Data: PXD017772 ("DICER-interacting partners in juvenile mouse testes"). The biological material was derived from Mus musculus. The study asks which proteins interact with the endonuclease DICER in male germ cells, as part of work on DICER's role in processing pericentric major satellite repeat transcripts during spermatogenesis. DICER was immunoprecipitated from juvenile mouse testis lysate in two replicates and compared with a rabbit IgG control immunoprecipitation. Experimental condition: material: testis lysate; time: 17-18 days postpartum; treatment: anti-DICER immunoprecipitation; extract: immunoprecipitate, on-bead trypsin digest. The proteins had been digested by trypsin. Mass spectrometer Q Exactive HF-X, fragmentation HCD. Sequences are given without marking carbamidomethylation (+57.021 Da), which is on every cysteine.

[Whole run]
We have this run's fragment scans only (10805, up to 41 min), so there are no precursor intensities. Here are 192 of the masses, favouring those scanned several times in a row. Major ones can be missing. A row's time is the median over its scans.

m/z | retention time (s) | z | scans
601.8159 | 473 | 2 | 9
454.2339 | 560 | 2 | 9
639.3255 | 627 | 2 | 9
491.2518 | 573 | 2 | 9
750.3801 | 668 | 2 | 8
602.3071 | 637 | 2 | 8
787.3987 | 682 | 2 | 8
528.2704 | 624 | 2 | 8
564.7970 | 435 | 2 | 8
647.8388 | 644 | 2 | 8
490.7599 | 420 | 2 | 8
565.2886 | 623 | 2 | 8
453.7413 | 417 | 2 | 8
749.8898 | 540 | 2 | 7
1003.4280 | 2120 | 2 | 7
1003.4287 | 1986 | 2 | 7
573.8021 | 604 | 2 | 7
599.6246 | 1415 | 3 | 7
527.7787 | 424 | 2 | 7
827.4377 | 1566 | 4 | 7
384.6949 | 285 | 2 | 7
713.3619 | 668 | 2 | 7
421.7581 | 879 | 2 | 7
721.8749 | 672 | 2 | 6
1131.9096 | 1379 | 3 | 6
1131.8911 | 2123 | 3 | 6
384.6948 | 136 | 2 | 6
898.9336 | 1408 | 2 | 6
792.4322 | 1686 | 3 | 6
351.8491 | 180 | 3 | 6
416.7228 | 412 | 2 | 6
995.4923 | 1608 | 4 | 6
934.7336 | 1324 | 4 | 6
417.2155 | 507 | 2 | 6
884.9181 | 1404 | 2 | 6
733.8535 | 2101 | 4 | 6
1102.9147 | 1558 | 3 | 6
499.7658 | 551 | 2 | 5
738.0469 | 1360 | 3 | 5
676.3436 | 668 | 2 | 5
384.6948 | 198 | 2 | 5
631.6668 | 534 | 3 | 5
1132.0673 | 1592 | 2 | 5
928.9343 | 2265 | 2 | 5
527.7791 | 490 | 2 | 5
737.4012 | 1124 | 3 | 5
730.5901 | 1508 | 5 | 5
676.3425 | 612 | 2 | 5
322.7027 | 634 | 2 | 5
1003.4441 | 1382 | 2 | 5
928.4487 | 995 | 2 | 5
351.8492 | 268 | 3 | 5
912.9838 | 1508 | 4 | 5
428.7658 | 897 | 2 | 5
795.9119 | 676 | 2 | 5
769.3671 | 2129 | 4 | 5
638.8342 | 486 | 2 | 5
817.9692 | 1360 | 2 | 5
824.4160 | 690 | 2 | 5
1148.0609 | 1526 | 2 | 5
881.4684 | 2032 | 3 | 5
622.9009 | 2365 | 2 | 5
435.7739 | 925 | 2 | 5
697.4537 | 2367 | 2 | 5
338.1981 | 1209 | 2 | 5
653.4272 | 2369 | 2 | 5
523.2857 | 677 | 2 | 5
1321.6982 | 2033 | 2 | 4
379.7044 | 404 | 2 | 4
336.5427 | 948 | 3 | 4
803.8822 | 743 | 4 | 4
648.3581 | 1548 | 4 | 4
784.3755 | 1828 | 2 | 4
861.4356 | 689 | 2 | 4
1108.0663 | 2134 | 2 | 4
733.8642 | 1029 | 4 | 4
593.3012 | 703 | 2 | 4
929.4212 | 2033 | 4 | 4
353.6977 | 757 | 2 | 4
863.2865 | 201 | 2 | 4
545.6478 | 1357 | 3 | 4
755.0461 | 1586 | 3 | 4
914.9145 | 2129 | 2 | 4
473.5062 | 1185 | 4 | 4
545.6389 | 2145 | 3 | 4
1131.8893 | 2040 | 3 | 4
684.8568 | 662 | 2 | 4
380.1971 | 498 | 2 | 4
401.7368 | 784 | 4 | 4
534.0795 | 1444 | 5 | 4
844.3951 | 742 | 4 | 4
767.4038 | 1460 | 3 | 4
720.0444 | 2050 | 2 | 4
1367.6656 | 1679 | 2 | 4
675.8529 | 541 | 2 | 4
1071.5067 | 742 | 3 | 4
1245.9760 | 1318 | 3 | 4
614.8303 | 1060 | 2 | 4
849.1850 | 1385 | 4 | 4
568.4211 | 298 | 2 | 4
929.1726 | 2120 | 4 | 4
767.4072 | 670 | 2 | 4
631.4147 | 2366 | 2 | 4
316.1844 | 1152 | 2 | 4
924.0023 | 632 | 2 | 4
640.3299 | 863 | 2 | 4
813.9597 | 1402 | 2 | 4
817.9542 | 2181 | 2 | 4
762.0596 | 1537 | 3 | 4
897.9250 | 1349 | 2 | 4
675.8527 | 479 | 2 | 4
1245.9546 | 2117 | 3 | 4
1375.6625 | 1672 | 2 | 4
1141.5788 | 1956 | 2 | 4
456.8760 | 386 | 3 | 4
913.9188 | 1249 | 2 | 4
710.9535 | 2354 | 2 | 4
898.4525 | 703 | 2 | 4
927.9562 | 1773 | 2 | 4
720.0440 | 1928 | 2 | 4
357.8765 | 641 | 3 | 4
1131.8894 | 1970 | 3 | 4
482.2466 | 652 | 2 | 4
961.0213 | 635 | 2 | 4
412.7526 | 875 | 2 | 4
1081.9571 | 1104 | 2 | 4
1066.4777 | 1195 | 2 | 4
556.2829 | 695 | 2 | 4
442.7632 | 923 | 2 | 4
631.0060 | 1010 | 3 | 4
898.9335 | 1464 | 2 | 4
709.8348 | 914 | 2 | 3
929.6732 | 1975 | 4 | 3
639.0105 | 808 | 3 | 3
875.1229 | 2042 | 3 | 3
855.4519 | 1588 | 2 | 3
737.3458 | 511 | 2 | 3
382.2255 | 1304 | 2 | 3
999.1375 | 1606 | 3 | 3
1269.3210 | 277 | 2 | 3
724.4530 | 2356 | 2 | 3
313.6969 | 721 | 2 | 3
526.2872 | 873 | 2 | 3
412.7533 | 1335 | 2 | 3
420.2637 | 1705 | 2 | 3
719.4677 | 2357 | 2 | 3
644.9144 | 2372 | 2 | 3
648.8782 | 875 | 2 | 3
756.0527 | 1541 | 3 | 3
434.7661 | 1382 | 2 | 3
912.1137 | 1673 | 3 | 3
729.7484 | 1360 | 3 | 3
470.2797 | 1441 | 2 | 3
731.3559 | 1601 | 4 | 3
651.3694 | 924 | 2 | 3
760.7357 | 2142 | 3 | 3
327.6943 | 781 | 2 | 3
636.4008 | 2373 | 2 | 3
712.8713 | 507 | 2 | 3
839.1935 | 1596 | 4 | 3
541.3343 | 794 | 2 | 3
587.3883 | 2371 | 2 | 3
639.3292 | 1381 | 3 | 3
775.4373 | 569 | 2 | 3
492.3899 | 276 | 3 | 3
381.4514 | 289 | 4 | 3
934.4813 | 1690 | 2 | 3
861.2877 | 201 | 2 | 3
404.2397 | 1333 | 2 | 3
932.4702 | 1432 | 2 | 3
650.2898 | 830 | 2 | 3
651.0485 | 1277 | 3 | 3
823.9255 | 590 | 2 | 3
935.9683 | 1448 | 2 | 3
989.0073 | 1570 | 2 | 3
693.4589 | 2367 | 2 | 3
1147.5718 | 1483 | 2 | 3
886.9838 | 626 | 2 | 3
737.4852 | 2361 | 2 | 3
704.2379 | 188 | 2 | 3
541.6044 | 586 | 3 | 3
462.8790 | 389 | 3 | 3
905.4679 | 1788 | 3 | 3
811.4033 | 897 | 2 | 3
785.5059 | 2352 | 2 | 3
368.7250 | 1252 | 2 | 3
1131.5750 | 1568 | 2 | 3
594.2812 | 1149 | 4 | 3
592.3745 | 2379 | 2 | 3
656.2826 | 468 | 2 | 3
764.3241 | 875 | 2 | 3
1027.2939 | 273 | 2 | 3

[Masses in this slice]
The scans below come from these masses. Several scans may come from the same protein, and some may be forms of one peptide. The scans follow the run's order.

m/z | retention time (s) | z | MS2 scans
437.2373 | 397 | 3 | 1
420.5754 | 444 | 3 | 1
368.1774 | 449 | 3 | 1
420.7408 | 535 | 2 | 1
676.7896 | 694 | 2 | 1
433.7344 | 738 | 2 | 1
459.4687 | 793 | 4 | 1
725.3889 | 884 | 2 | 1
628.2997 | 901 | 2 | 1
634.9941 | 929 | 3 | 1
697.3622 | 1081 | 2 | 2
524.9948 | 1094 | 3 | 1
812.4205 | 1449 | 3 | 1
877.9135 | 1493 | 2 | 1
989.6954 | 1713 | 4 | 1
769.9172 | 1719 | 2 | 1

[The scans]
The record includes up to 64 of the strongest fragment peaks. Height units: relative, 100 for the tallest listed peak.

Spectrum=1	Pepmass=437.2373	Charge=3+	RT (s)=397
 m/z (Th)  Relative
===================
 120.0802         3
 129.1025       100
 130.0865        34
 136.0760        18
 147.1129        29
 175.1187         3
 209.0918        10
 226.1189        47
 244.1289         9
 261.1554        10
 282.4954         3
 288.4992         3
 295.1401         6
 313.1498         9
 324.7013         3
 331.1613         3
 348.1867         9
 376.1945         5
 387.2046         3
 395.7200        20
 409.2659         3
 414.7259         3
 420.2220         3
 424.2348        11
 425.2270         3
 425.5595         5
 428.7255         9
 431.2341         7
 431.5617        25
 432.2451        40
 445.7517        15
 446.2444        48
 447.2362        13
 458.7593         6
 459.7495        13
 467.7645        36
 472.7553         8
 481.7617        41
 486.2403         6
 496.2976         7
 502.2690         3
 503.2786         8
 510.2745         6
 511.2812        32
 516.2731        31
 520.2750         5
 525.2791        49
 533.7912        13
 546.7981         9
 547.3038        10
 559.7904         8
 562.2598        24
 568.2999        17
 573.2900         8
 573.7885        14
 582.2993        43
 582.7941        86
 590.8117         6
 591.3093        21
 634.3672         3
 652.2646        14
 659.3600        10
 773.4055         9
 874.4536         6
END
Assignments:
147.1129,y1 +K
261.1554,y2 +N
348.1867,y3 +S
520.2750,y5 +TA
395.7200,b6^2+
446.2444,b7^2+ +T
481.7617,b8^2+ +A
525.2791,b9^2+ +S
582.2993,b10^2+ +N
129.1025,y1-H2O
130.0865,y1-NH3
244.1289,y2-NH3
331.1613,y3-NH3
568.2999,y10-H2O^2+
409.2659,b3-NH3
496.2976,b4-NH3
659.3600,b5-NH3
773.4055,b6-NH3
387.2046,b6-NH3^2+
874.4536,b7-NH3
472.7553,b8-H2O^2+
516.2731,b9-H2O^2+
573.2900,b10-H2O^2+
573.7885,b10-NH3^2+
431.2341,precursor-H2O^3+
431.5617,precursor-NH3^3+
136.0760,immonium Y
Best candidate: RRLSYNTASNK [confident]

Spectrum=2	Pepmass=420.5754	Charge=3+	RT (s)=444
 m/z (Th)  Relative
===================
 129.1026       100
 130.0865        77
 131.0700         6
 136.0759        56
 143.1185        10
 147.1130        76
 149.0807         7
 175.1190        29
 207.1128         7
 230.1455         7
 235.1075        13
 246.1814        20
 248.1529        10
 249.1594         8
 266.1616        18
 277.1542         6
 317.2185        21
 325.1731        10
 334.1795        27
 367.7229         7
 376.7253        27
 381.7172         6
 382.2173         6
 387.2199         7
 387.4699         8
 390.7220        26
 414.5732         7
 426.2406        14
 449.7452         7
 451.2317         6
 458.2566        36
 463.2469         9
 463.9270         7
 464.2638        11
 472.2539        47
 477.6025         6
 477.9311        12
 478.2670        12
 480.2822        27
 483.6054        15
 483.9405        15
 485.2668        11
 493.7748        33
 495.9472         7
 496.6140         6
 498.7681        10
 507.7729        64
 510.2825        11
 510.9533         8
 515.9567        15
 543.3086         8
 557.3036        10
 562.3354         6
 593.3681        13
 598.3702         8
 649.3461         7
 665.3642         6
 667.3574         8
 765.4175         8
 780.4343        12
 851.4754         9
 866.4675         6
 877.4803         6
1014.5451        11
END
Assignments:
147.1130,y1 +K
246.1814,y2 +V
317.2185,y3 +A
480.2822,y4 +Y
593.3681,y5 +L
765.4175,y7 +GD
866.4675,y8 +T
266.1616,b2 +HK
248.1529,b4^2+ +KT
667.3574,b6 +GD
334.1795,b6^2+
780.4343,b7 +L
390.7220,b7^2+
472.2539,b8^2+ +Y
1014.5451,b9 +A
507.7729,b9^2+
557.3036,b10^2+ +V
129.1026,y1-H2O
130.0865,y1-NH3
649.3461,b6-H2O
325.1731,b6-H2O^2+
381.7172,b7-H2O^2+
498.7681,b9-H2O^2+
414.5732,precursor-H2O^3+
207.1128,internal-YA-CO
235.1075,internal-YA
249.1594,internal-LY-CO
277.1542,internal-LY
136.0759,immonium Y
Best candidate: HKKTGDLYAVK [confident]

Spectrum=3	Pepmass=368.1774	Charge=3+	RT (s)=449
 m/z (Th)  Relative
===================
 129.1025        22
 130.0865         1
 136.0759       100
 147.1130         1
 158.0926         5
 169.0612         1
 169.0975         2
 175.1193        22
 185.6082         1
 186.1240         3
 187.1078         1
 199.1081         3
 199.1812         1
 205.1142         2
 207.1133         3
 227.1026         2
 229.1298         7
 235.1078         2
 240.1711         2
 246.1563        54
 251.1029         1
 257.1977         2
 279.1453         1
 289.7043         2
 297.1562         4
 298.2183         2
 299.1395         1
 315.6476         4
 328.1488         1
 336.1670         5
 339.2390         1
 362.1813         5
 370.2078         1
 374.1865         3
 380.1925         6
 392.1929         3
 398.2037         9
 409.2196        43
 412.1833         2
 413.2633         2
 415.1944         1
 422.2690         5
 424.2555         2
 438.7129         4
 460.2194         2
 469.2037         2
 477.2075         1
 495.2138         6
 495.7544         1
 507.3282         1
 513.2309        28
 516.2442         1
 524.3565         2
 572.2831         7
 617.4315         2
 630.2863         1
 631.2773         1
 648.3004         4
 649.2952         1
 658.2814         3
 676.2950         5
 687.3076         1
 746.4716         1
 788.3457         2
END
Assignments:
175.1193,y1 +R
246.1563,y2 +A
409.2196,y3 +Y
205.1142,y3^2+
572.2831,y4 +Y
687.3076,y5 +D
158.0926,y1-NH3
229.1298,y2-NH3
392.1929,y3-NH3
169.0612,b2-H2O
297.1562,b3-H2O
398.2037,b4-H2O
513.2309,b5-H2O
676.2950,b6-H2O
186.1240,internal-GK
207.1133,internal-YA-CO
235.1078,internal-YA
136.0759,immonium Y
Best candidate: EGKTDYYAR [confident]

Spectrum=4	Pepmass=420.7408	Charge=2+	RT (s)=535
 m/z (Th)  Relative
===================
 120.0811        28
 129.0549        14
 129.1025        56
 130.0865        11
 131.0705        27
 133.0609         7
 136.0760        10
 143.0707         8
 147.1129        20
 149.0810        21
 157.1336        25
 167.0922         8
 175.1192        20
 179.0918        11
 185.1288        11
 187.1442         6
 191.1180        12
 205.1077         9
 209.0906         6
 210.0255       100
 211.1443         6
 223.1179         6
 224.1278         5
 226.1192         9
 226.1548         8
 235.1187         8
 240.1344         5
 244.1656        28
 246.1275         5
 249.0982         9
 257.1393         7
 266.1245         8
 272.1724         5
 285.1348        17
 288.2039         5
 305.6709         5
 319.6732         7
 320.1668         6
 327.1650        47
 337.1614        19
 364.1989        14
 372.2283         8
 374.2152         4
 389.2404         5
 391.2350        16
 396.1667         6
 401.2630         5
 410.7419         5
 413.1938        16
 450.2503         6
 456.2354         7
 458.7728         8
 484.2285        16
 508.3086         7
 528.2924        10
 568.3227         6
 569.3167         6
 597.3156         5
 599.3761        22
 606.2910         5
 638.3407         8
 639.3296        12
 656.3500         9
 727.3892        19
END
Assignments:
147.1129,y1 +K
244.1656,y2 +P
391.2350,y3 +F
528.2924,y4 +H
656.3500,y5 +Q
727.3892,y6 +A
364.1989,y6^2+
185.1288,b2 +LA
450.2503,b4 +QH
597.3156,b5 +F
129.1025,y1-H2O
130.0865,y1-NH3
226.1548,y2-H2O
639.3296,y5-NH3
320.1668,y5-NH3^2+
157.1336,a2
569.3167,a5
337.1614,internal-AQH
413.1938,internal-QHF
484.2285,internal-AQHF
120.0811,immonium F
Best candidate: LAQHFPK [confident]

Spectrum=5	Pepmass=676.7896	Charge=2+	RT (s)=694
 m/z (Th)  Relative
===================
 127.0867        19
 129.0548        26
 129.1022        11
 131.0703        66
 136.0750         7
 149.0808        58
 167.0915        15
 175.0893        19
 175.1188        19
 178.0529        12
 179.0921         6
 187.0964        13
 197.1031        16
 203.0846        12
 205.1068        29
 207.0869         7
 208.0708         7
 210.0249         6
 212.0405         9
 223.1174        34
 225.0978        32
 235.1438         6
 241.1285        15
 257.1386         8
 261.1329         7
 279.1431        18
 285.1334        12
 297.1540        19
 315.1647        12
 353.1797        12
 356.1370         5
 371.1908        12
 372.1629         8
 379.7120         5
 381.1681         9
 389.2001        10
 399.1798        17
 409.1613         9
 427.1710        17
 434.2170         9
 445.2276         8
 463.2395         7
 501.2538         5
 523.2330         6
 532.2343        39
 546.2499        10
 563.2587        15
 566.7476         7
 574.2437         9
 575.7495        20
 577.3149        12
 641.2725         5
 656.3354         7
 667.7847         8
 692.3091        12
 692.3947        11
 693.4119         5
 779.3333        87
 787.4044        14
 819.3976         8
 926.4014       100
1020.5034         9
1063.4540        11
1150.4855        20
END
Assignments:
175.1188,y1 +R
434.2170,y3 +CV
563.2587,y4 +E
779.3333,y6 +SE
926.4014,y7 +F
1063.4540,y8 +H
532.2343,y8^2+
1150.4855,y9 +S
575.7495,y9^2+
641.2725,y10^2+ +M
203.0846,b2 +AM
427.1710,b4 +SH
574.2437,b5 +F
381.1681,y6-H2O^2+
523.2330,y8-H2O^2+
566.7476,y9-H2O^2+
409.1613,b4-H2O
175.0893,a2
399.1798,a4
546.2499,a5
667.7847,precursor-H2O^2+
197.1031,internal-SH-CO
207.0869,internal-SH-H2O
225.0978,internal-SH
257.1386,internal-HF-CO
285.1334,internal-HF
356.1370,internal-MSH
372.1629,internal-SHF
Best candidate: AMSHFSEECVR [confident]

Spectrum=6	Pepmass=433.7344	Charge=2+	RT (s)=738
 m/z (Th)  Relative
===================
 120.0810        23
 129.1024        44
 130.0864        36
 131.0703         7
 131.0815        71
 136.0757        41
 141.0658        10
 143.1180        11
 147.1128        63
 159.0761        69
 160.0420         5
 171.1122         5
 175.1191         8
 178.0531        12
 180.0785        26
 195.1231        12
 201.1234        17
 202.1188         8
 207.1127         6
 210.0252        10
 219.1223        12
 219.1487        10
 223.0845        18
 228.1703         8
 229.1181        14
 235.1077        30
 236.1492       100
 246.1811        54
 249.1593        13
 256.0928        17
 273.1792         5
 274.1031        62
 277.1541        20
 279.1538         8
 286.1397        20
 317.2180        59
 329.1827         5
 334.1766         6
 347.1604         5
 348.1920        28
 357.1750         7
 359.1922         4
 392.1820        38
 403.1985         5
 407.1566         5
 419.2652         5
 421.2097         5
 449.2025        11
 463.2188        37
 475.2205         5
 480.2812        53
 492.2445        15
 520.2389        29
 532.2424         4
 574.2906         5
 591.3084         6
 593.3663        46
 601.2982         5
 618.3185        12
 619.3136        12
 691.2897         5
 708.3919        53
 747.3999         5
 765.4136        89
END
Compared with scan 2, the neutral mass is about 393.25 Da lighter. Shared peaks include scan 2's y1, y2, y3, y4, y5 and y7. Shifted by that mass: that scan's b6 to 274.1031 (b3 here).
Assignments:
147.1128,y1 +K
246.1811,y2 +V
317.2180,y3 +A
480.2812,y4 +Y
593.3663,y5 +L
708.3919,y6 +D
765.4136,y7 +G
159.0761,b2 +TG
274.1031,b3 +D
129.1024,y1-H2O
130.0864,y1-NH3
228.1703,y2-H2O
747.3999,y7-H2O
141.0658,b2-H2O
256.0928,b3-H2O
532.2424,b5-H2O
131.0815,a2
143.1180,internal-AV-CO
171.1122,internal-AV
201.1234,internal-DL-CO
207.1127,internal-YA-CO
229.1181,internal-DL
235.1077,internal-YA
249.1593,internal-LY-CO
277.1541,internal-LY
286.1397,internal-GDL
334.1766,internal-YAV
348.1920,internal-LYA
392.1820,internal-DLY
449.2025,internal-GDLY
463.2188,internal-DLYA
136.0757,immonium Y
Best candidate: TGDLYAVK [confident]

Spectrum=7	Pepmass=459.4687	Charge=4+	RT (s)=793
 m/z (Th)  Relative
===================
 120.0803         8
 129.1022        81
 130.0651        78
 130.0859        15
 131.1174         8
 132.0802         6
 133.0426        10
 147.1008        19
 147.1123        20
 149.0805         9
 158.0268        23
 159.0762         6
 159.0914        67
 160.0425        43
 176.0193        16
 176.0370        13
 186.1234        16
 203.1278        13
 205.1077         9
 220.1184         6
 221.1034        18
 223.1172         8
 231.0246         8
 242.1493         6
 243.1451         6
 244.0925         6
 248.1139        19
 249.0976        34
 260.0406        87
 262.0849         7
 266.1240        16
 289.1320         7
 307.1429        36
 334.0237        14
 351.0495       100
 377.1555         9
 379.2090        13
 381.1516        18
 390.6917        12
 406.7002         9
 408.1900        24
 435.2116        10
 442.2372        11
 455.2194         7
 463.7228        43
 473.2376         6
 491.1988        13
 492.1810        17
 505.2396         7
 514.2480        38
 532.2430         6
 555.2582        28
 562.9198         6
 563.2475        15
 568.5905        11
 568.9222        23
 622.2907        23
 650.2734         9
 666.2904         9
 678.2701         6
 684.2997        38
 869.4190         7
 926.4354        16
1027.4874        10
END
Assignments:
147.1123,y1 +K
408.1900,y3 +M(+15.99)N
1027.4874,y9
514.2480,y9^2+
129.1022,y1-H2O
130.0859,y1-NH3
243.1451,y2-H2O
149.0805,b3-H2O^2+
455.2194,precursor-NH3^4+
120.0803,immonium F
159.0914,immonium W
Best candidate: KDAGLWHGMFANVM(+15.99)NK [possible]

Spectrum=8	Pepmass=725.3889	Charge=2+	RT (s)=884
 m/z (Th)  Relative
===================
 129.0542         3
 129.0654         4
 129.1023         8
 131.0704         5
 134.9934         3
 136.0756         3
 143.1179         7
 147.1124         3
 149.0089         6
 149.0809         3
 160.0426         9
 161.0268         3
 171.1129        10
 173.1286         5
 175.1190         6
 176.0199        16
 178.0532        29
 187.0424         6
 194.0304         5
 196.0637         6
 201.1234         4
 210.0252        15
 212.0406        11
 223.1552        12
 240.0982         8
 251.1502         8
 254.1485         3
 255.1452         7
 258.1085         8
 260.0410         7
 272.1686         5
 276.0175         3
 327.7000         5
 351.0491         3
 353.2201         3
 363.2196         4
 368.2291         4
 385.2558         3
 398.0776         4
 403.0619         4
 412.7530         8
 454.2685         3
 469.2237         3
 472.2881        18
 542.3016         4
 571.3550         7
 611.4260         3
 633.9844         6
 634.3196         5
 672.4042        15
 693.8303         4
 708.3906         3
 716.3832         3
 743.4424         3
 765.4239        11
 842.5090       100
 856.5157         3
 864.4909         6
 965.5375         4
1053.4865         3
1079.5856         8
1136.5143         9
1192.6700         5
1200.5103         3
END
Assignments:
147.1124,y1 +K
765.4239,y6
864.4909,y7 +V
965.5375,y8 +T
1079.5856,y9 +N
1192.6700,y10 +L
258.1085,b2 +EQ
129.1023,y1-H2O
240.0982,b2-H2O
716.3832,precursor-H2O^2+
136.0756,immonium Y
Best candidate: EQLNTVGLRYEK [probable]

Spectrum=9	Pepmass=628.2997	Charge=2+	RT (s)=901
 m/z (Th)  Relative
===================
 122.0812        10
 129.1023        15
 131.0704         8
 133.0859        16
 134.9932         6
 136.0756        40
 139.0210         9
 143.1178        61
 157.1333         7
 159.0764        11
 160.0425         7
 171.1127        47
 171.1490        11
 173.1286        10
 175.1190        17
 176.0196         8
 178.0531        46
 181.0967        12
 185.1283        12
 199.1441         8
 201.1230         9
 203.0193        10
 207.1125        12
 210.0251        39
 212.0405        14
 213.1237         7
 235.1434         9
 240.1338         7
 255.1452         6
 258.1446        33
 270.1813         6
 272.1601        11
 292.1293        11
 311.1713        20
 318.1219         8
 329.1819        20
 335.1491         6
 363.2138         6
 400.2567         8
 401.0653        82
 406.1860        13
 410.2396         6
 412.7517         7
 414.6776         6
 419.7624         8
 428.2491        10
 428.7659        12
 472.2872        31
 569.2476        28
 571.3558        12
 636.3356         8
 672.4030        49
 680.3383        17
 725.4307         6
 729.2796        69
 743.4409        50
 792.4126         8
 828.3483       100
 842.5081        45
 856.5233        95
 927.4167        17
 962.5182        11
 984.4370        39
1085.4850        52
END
Assignments:
175.1190,y1 +R
335.1491,y2 +C
406.1860,y3 +A
569.2476,y4 +Y
729.2796,y5 +C
828.3483,y6 +V
414.6776,y6^2+
927.4167,y7 +V
984.4370,y8 +G
1085.4850,y9 +T
171.1127,b2 +AV
272.1601,b3 +T
329.1819,b4 +G
428.2491,b5 +V
318.1219,y2-NH3
311.1713,b4-H2O
410.2396,b5-H2O
143.1178,a2
400.2567,a5
159.0764,internal-TG
171.1490,internal-VV-CO
173.1286,internal-VT-CO
199.1441,internal-VV
201.1230,internal-VT
240.1338,internal-VTG-H2O
258.1446,internal-VTG
136.0756,immonium Y
Best candidate: AVTGVVCYACR [confident]

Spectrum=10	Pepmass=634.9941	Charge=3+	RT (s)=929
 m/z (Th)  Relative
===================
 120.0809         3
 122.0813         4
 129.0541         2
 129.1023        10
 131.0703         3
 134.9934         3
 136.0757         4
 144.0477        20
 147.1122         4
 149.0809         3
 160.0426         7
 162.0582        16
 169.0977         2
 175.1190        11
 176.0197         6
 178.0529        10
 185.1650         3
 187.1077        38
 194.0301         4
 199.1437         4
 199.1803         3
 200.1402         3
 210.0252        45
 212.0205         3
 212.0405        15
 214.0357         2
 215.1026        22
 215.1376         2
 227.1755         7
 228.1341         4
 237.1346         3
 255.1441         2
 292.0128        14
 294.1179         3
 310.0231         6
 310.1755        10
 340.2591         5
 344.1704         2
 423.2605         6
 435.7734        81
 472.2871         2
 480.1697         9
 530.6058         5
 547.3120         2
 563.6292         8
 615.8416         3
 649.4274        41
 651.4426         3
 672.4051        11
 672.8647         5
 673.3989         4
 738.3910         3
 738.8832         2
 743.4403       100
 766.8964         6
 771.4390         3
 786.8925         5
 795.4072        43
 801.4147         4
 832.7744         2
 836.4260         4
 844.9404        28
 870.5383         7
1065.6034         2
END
Assignments:
175.1190,y1 +R
547.3120,y9^2+
615.8416,y10^2+ +H
672.8647,y11^2+ +N
738.3910,y12^2+ +M
766.8964,y13^2+ +G
795.4072,y14^2+ +G
530.6058,y14^3+
844.9404,y15^2+ +V
563.6292,y15^3+
215.1026,b2 +DV
786.8925,y14-NH3^2+
836.4260,y15-NH3^2+
187.1077,a2
Best candidate: DVVGGMNHLRENGIVHR [confident]

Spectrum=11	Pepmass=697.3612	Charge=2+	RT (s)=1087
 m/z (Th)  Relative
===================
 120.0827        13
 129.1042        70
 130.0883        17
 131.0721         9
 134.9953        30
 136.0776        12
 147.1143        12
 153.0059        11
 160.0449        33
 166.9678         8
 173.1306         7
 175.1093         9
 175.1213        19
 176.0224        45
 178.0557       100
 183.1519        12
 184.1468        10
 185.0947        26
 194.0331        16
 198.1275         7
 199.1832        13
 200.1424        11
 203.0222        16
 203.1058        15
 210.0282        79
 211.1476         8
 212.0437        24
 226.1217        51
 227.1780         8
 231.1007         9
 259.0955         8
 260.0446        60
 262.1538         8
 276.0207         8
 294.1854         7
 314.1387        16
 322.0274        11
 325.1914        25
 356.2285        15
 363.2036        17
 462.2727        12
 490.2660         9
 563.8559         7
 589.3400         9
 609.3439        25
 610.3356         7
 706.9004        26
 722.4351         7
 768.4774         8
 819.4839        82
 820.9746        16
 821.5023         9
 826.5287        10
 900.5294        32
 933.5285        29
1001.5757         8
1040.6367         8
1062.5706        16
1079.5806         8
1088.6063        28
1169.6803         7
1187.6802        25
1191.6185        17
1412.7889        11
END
Assignments:
175.1213,y1 +R
262.1538,y2 +S
363.2036,y3 +T
462.2727,y4 +V
609.3439,y5 +F
722.4351,y6 +I
819.4839,y7 +P
933.5285,y8 +N
1062.5706,y9 +E
1191.6185,y10 +E
203.1058,b2 +TT
185.0947,b2-H2O
314.1387,b3-H2O
175.1093,a2
325.1914,internal-NPI
120.0827,immonium F
Best candidate: TTEENPIFVTSR [probable]

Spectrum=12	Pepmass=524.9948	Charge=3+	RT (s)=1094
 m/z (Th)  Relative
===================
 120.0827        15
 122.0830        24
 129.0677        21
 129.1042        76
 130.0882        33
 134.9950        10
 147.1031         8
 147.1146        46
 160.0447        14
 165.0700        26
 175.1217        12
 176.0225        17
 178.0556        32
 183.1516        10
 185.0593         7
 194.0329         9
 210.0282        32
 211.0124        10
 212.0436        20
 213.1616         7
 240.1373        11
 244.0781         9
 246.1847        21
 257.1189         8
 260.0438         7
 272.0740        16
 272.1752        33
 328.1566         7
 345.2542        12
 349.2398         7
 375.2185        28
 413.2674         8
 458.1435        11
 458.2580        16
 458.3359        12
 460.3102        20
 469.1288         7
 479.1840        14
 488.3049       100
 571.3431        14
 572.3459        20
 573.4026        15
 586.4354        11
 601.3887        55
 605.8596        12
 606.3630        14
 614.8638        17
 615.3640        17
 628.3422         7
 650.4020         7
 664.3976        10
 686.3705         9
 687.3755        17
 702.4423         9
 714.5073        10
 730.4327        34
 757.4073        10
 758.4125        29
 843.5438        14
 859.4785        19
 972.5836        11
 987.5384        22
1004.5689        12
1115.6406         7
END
Assignments:
147.1146,y1 +K
246.1847,y2 +V
345.2542,y3 +V
458.3359,y4 +I
586.4354,y5 +K
843.5438,y7 +EQ
972.5836,y8 +E
375.2185,b3 +RAF
488.3049,b4 +L
601.3887,b5 +I
730.4327,b6 +E
859.4785,b7 +E
987.5384,b8 +Q
1115.6406,b9 +K
614.8638,b10^2+ +I
664.3976,b11^2+ +V
129.1042,y1-H2O
130.0882,y1-NH3
349.2398,y6-NH3^2+
413.2674,y7-H2O^2+
605.8596,b10-H2O^2+
460.3102,a4
702.4423,a6
213.1616,internal-IV
120.0827,immonium F
606.3630,b10-H2O^2+ isotope
615.3640,b10^2+ isotope
Best candidate: RAFLIEEQKIVVK [probable]

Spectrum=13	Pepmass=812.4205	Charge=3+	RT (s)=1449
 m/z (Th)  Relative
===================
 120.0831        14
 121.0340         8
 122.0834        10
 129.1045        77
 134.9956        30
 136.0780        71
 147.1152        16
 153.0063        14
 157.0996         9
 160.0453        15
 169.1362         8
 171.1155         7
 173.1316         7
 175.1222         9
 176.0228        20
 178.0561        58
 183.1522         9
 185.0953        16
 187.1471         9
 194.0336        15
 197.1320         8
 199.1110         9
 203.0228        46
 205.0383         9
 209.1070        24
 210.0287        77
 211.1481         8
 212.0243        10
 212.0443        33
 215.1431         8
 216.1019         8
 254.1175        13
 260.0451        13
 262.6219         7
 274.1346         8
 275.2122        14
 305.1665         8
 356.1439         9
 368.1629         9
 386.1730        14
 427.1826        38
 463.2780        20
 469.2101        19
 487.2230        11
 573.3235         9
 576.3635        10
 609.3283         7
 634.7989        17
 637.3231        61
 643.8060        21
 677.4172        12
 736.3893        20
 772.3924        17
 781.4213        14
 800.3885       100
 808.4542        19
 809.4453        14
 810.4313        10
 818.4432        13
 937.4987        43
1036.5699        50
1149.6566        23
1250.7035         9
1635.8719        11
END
Assignments:
147.1152,y1 +K
275.2122,y2 +K
463.2780,y4 +GM
576.3635,y5 +L
677.4172,y6 +T
808.4542,y7 +M
937.4987,y8 +E
1036.5699,y9 +V
1149.6566,y10 +L
1250.7035,y11 +T
1635.8719,y15
818.4432,y15^2+
209.1070,b2 +HA
356.1439,b3 +M(+15.99)
427.1826,b4 +A
262.6219,b5^2+ +P
637.3231,b6 +I
800.3885,b7 +Y
643.8060,b12^2+
129.1045,y1-H2O
573.3235,b6-CH4SO
736.3893,b7-CH4SO
634.7989,b12-H2O^2+
609.3283,a6
772.3924,a7
157.0996,internal-PS-CO
171.1155,internal-LG
183.1522,internal-PI-CO
185.0953,internal-PS
187.1471,internal-TL-CO
197.1320,internal-TL-H2O
211.1481,internal-PI
215.1431,internal-TL
216.1019,internal-NT
386.1730,internal-PSSN
487.2230,internal-PSSNT
136.0780,immonium Y
Best candidate: HAM(+15.99)APIYPSSNTLVEMTLGMKK [probable]

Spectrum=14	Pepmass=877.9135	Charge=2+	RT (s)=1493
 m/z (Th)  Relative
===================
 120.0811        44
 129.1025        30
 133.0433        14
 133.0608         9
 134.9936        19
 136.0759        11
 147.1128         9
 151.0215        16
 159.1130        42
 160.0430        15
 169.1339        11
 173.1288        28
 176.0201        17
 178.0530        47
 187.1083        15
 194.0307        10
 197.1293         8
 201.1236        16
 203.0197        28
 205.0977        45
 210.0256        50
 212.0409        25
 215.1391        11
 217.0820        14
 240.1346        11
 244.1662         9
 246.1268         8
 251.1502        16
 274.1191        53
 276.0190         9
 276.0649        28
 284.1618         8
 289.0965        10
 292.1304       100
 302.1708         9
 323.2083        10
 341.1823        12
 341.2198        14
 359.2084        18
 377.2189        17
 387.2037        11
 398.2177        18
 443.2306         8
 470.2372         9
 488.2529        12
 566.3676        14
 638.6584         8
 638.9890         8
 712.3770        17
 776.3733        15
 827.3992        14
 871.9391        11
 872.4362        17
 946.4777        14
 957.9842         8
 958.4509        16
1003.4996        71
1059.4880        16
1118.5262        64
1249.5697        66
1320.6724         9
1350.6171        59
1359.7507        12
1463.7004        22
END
Assignments:
776.3733,y6
946.4777,y8 +GL
1003.4996,y9 +G
1118.5262,y10 +D
1249.5697,y11 +M
1350.6171,y12 +T
205.0977,b2 +FG
292.1304,b3 +S
1463.7004,b14
872.4362,y7-NH3
274.1191,b3-H2O
387.2037,b4-H2O
488.2529,b5-H2O
173.1288,internal-SL-CO
197.1293,internal-LT-H2O
201.1236,internal-SL
215.1391,internal-LT
276.0649,internal-DC
284.1618,internal-SLT-H2O
302.1708,internal-SLT
120.0811,immonium F
133.0433,immonium C(cam)
Best candidate: FGSLTMDGGLRNVDCL [confident]

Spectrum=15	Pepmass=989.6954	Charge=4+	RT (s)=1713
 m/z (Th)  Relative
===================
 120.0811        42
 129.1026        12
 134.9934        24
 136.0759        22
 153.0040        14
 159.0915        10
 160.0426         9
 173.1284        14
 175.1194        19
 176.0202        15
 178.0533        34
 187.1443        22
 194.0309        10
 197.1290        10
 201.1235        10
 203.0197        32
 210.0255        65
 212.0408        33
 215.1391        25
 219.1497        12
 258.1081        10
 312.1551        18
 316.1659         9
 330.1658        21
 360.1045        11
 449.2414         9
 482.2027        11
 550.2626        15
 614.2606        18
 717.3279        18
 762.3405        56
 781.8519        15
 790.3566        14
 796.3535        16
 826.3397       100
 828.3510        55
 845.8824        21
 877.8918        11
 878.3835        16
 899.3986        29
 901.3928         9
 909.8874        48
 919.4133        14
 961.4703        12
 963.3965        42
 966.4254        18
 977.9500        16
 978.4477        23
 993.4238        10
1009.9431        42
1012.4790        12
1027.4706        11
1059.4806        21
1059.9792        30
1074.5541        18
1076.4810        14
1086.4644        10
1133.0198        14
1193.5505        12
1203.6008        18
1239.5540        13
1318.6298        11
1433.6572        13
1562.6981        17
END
Assignments:
175.1194,y1 +R
614.2606,y4 +M(+15.99)YE
826.3397,y6 +PD
963.3965,y7 +H
482.2027,y7^2+
1076.4810,y8 +L
1239.5540,y9 +Y
828.3510,y13^2+
909.8874,y14^2+ +Y
966.4254,y15^2+ +L
1009.9431,y16^2+ +S
1059.4806,y17^2+ +V
1133.0198,y18^2+ +F
215.1391,b2 +LT
330.1658,b3 +D
961.4703,b9
1074.5541,b10 +L
1203.6008,b11 +E
1318.6298,b12 +D
1433.6572,b13 +D
717.3279,b13^2+
1562.6981,b14 +E
781.8519,b14^2+
845.8824,b15^2+ +Q
919.4133,b16^2+ +F
1012.4790,b18^2+ +VS
550.2626,y4-CH4SO
762.3405,y6-CH4SO
899.3986,y7-CH4SO
796.3535,y13-CH4SO^2+
877.8918,y14-CH4SO^2+
977.9500,y16-CH4SO^2+
197.1290,b2-H2O
312.1551,b3-H2O
187.1443,a2
173.1284,internal-SL-CO
201.1235,internal-SL
258.1081,internal-EQ
360.1045,internal-EDD
120.0811,immonium F
136.0759,immonium Y
978.4477,y16-CH4SO^2+ isotope
1059.9792,y17^2+ isotope
Best candidate: LTDFGAARELEDDEQFVSLYGTEEYLHPDM(+15.99)YER via the M+1 peak [confident]

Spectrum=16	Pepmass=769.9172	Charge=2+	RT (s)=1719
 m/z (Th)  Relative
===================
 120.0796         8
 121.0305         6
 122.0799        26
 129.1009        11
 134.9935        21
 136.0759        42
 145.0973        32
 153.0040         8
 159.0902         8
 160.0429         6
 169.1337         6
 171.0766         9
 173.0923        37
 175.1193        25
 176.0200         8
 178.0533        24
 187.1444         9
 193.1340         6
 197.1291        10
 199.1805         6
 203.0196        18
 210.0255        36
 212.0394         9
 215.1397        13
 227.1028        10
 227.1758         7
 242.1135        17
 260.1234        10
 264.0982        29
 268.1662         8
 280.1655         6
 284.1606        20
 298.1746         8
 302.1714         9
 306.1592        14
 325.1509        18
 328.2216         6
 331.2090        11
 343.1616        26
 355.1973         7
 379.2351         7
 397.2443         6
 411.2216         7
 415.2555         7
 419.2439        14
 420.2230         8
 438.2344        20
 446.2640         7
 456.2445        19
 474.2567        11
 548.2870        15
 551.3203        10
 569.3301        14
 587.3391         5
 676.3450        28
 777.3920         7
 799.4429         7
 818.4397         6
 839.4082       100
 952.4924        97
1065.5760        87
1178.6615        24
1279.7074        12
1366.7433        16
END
Assignments:
175.1193,y1 +R
306.1592,y2 +M
419.2439,y3 +L
548.2870,y4 +E
676.3450,y5 +Q
839.4082,y6 +Y
952.4924,y7 +L
1065.5760,y8 +L
1178.6615,y9 +L
1279.7074,y10 +T
1366.7433,y11 +S
173.0923,b2 +TA
260.1234,b3 +S
474.2567,b5 +TL
587.3391,b6 +L
242.1135,b3-H2O
343.1616,b4-H2O
456.2445,b5-H2O
569.3301,b6-H2O
145.0973,a2
446.2640,a5
187.1444,internal-TL-CO
197.1291,internal-TL-H2O
199.1805,internal-LL-CO
215.1397,internal-TL
227.1758,internal-LL
284.1606,internal-STL-H2O
302.1714,internal-STL
328.2216,internal-TLL
415.2555,internal-STLL
136.0759,immonium Y
Best candidate: TASTLLLYQELMR [confident]

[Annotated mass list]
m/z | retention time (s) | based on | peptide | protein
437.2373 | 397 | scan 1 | RRLSYNTASNK | Rpl34
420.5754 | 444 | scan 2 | HKKTGDLYAVK | Tbk1
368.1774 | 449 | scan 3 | EGKTDYYAR | Rpl5
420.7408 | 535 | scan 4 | LAQHFPK | Tbk1
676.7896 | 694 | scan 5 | AMSHFSEECVR | Tbk1
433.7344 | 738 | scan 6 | TGDLYAVK | Tbk1
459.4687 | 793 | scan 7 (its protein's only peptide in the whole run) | KDAGLWHGMFANVM(+15.99)NK (only a guess) | Dip2b, if the peptide is right (rests on one peptide)
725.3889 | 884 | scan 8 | EQLNTVGLRYEK | Tbk1
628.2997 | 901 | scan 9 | AVTGVVCYACR | Tbk1
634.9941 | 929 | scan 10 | DVVGGMNHLRENGIVHR | Tbk1
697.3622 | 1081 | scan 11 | TTEENPIFVTSR | Tbk1
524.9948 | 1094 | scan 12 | RAFLIEEQKIVVK | Rpl34
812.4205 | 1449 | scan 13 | HAM(+15.99)APIYPSSNTLVEMTLGMKK | Tbk1
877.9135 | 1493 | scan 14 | FGSLTMDGGLRNVDCL | Tbk1
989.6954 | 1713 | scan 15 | LTDFGAARELEDDEQFVSLYGTEEYLHPDM(+15.99)YER via the M+1 peak | Tbk1
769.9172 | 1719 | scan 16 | TASTLLLYQELMR | Tbk1

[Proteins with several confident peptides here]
- Scans 1 and 12: 2 peptides of Large ribosomal subunit protein eL34 (Rpl34, Q9D1R9). These scans cover residues 9-19 and 93-105 of its 117 residues.
- Scans 2, 4, 5, 6, 8, 9, 10, 11, 13, 14, 15 and 16: 12 peptides of Serine/threonine-protein kinase TBK1 (Tbk1, Q9WUN2). These scans cover residues 28-38, 118-134, 155-187, 366-396, 417-440, 597-607, 671-692 and 714-729 of its 729 residues.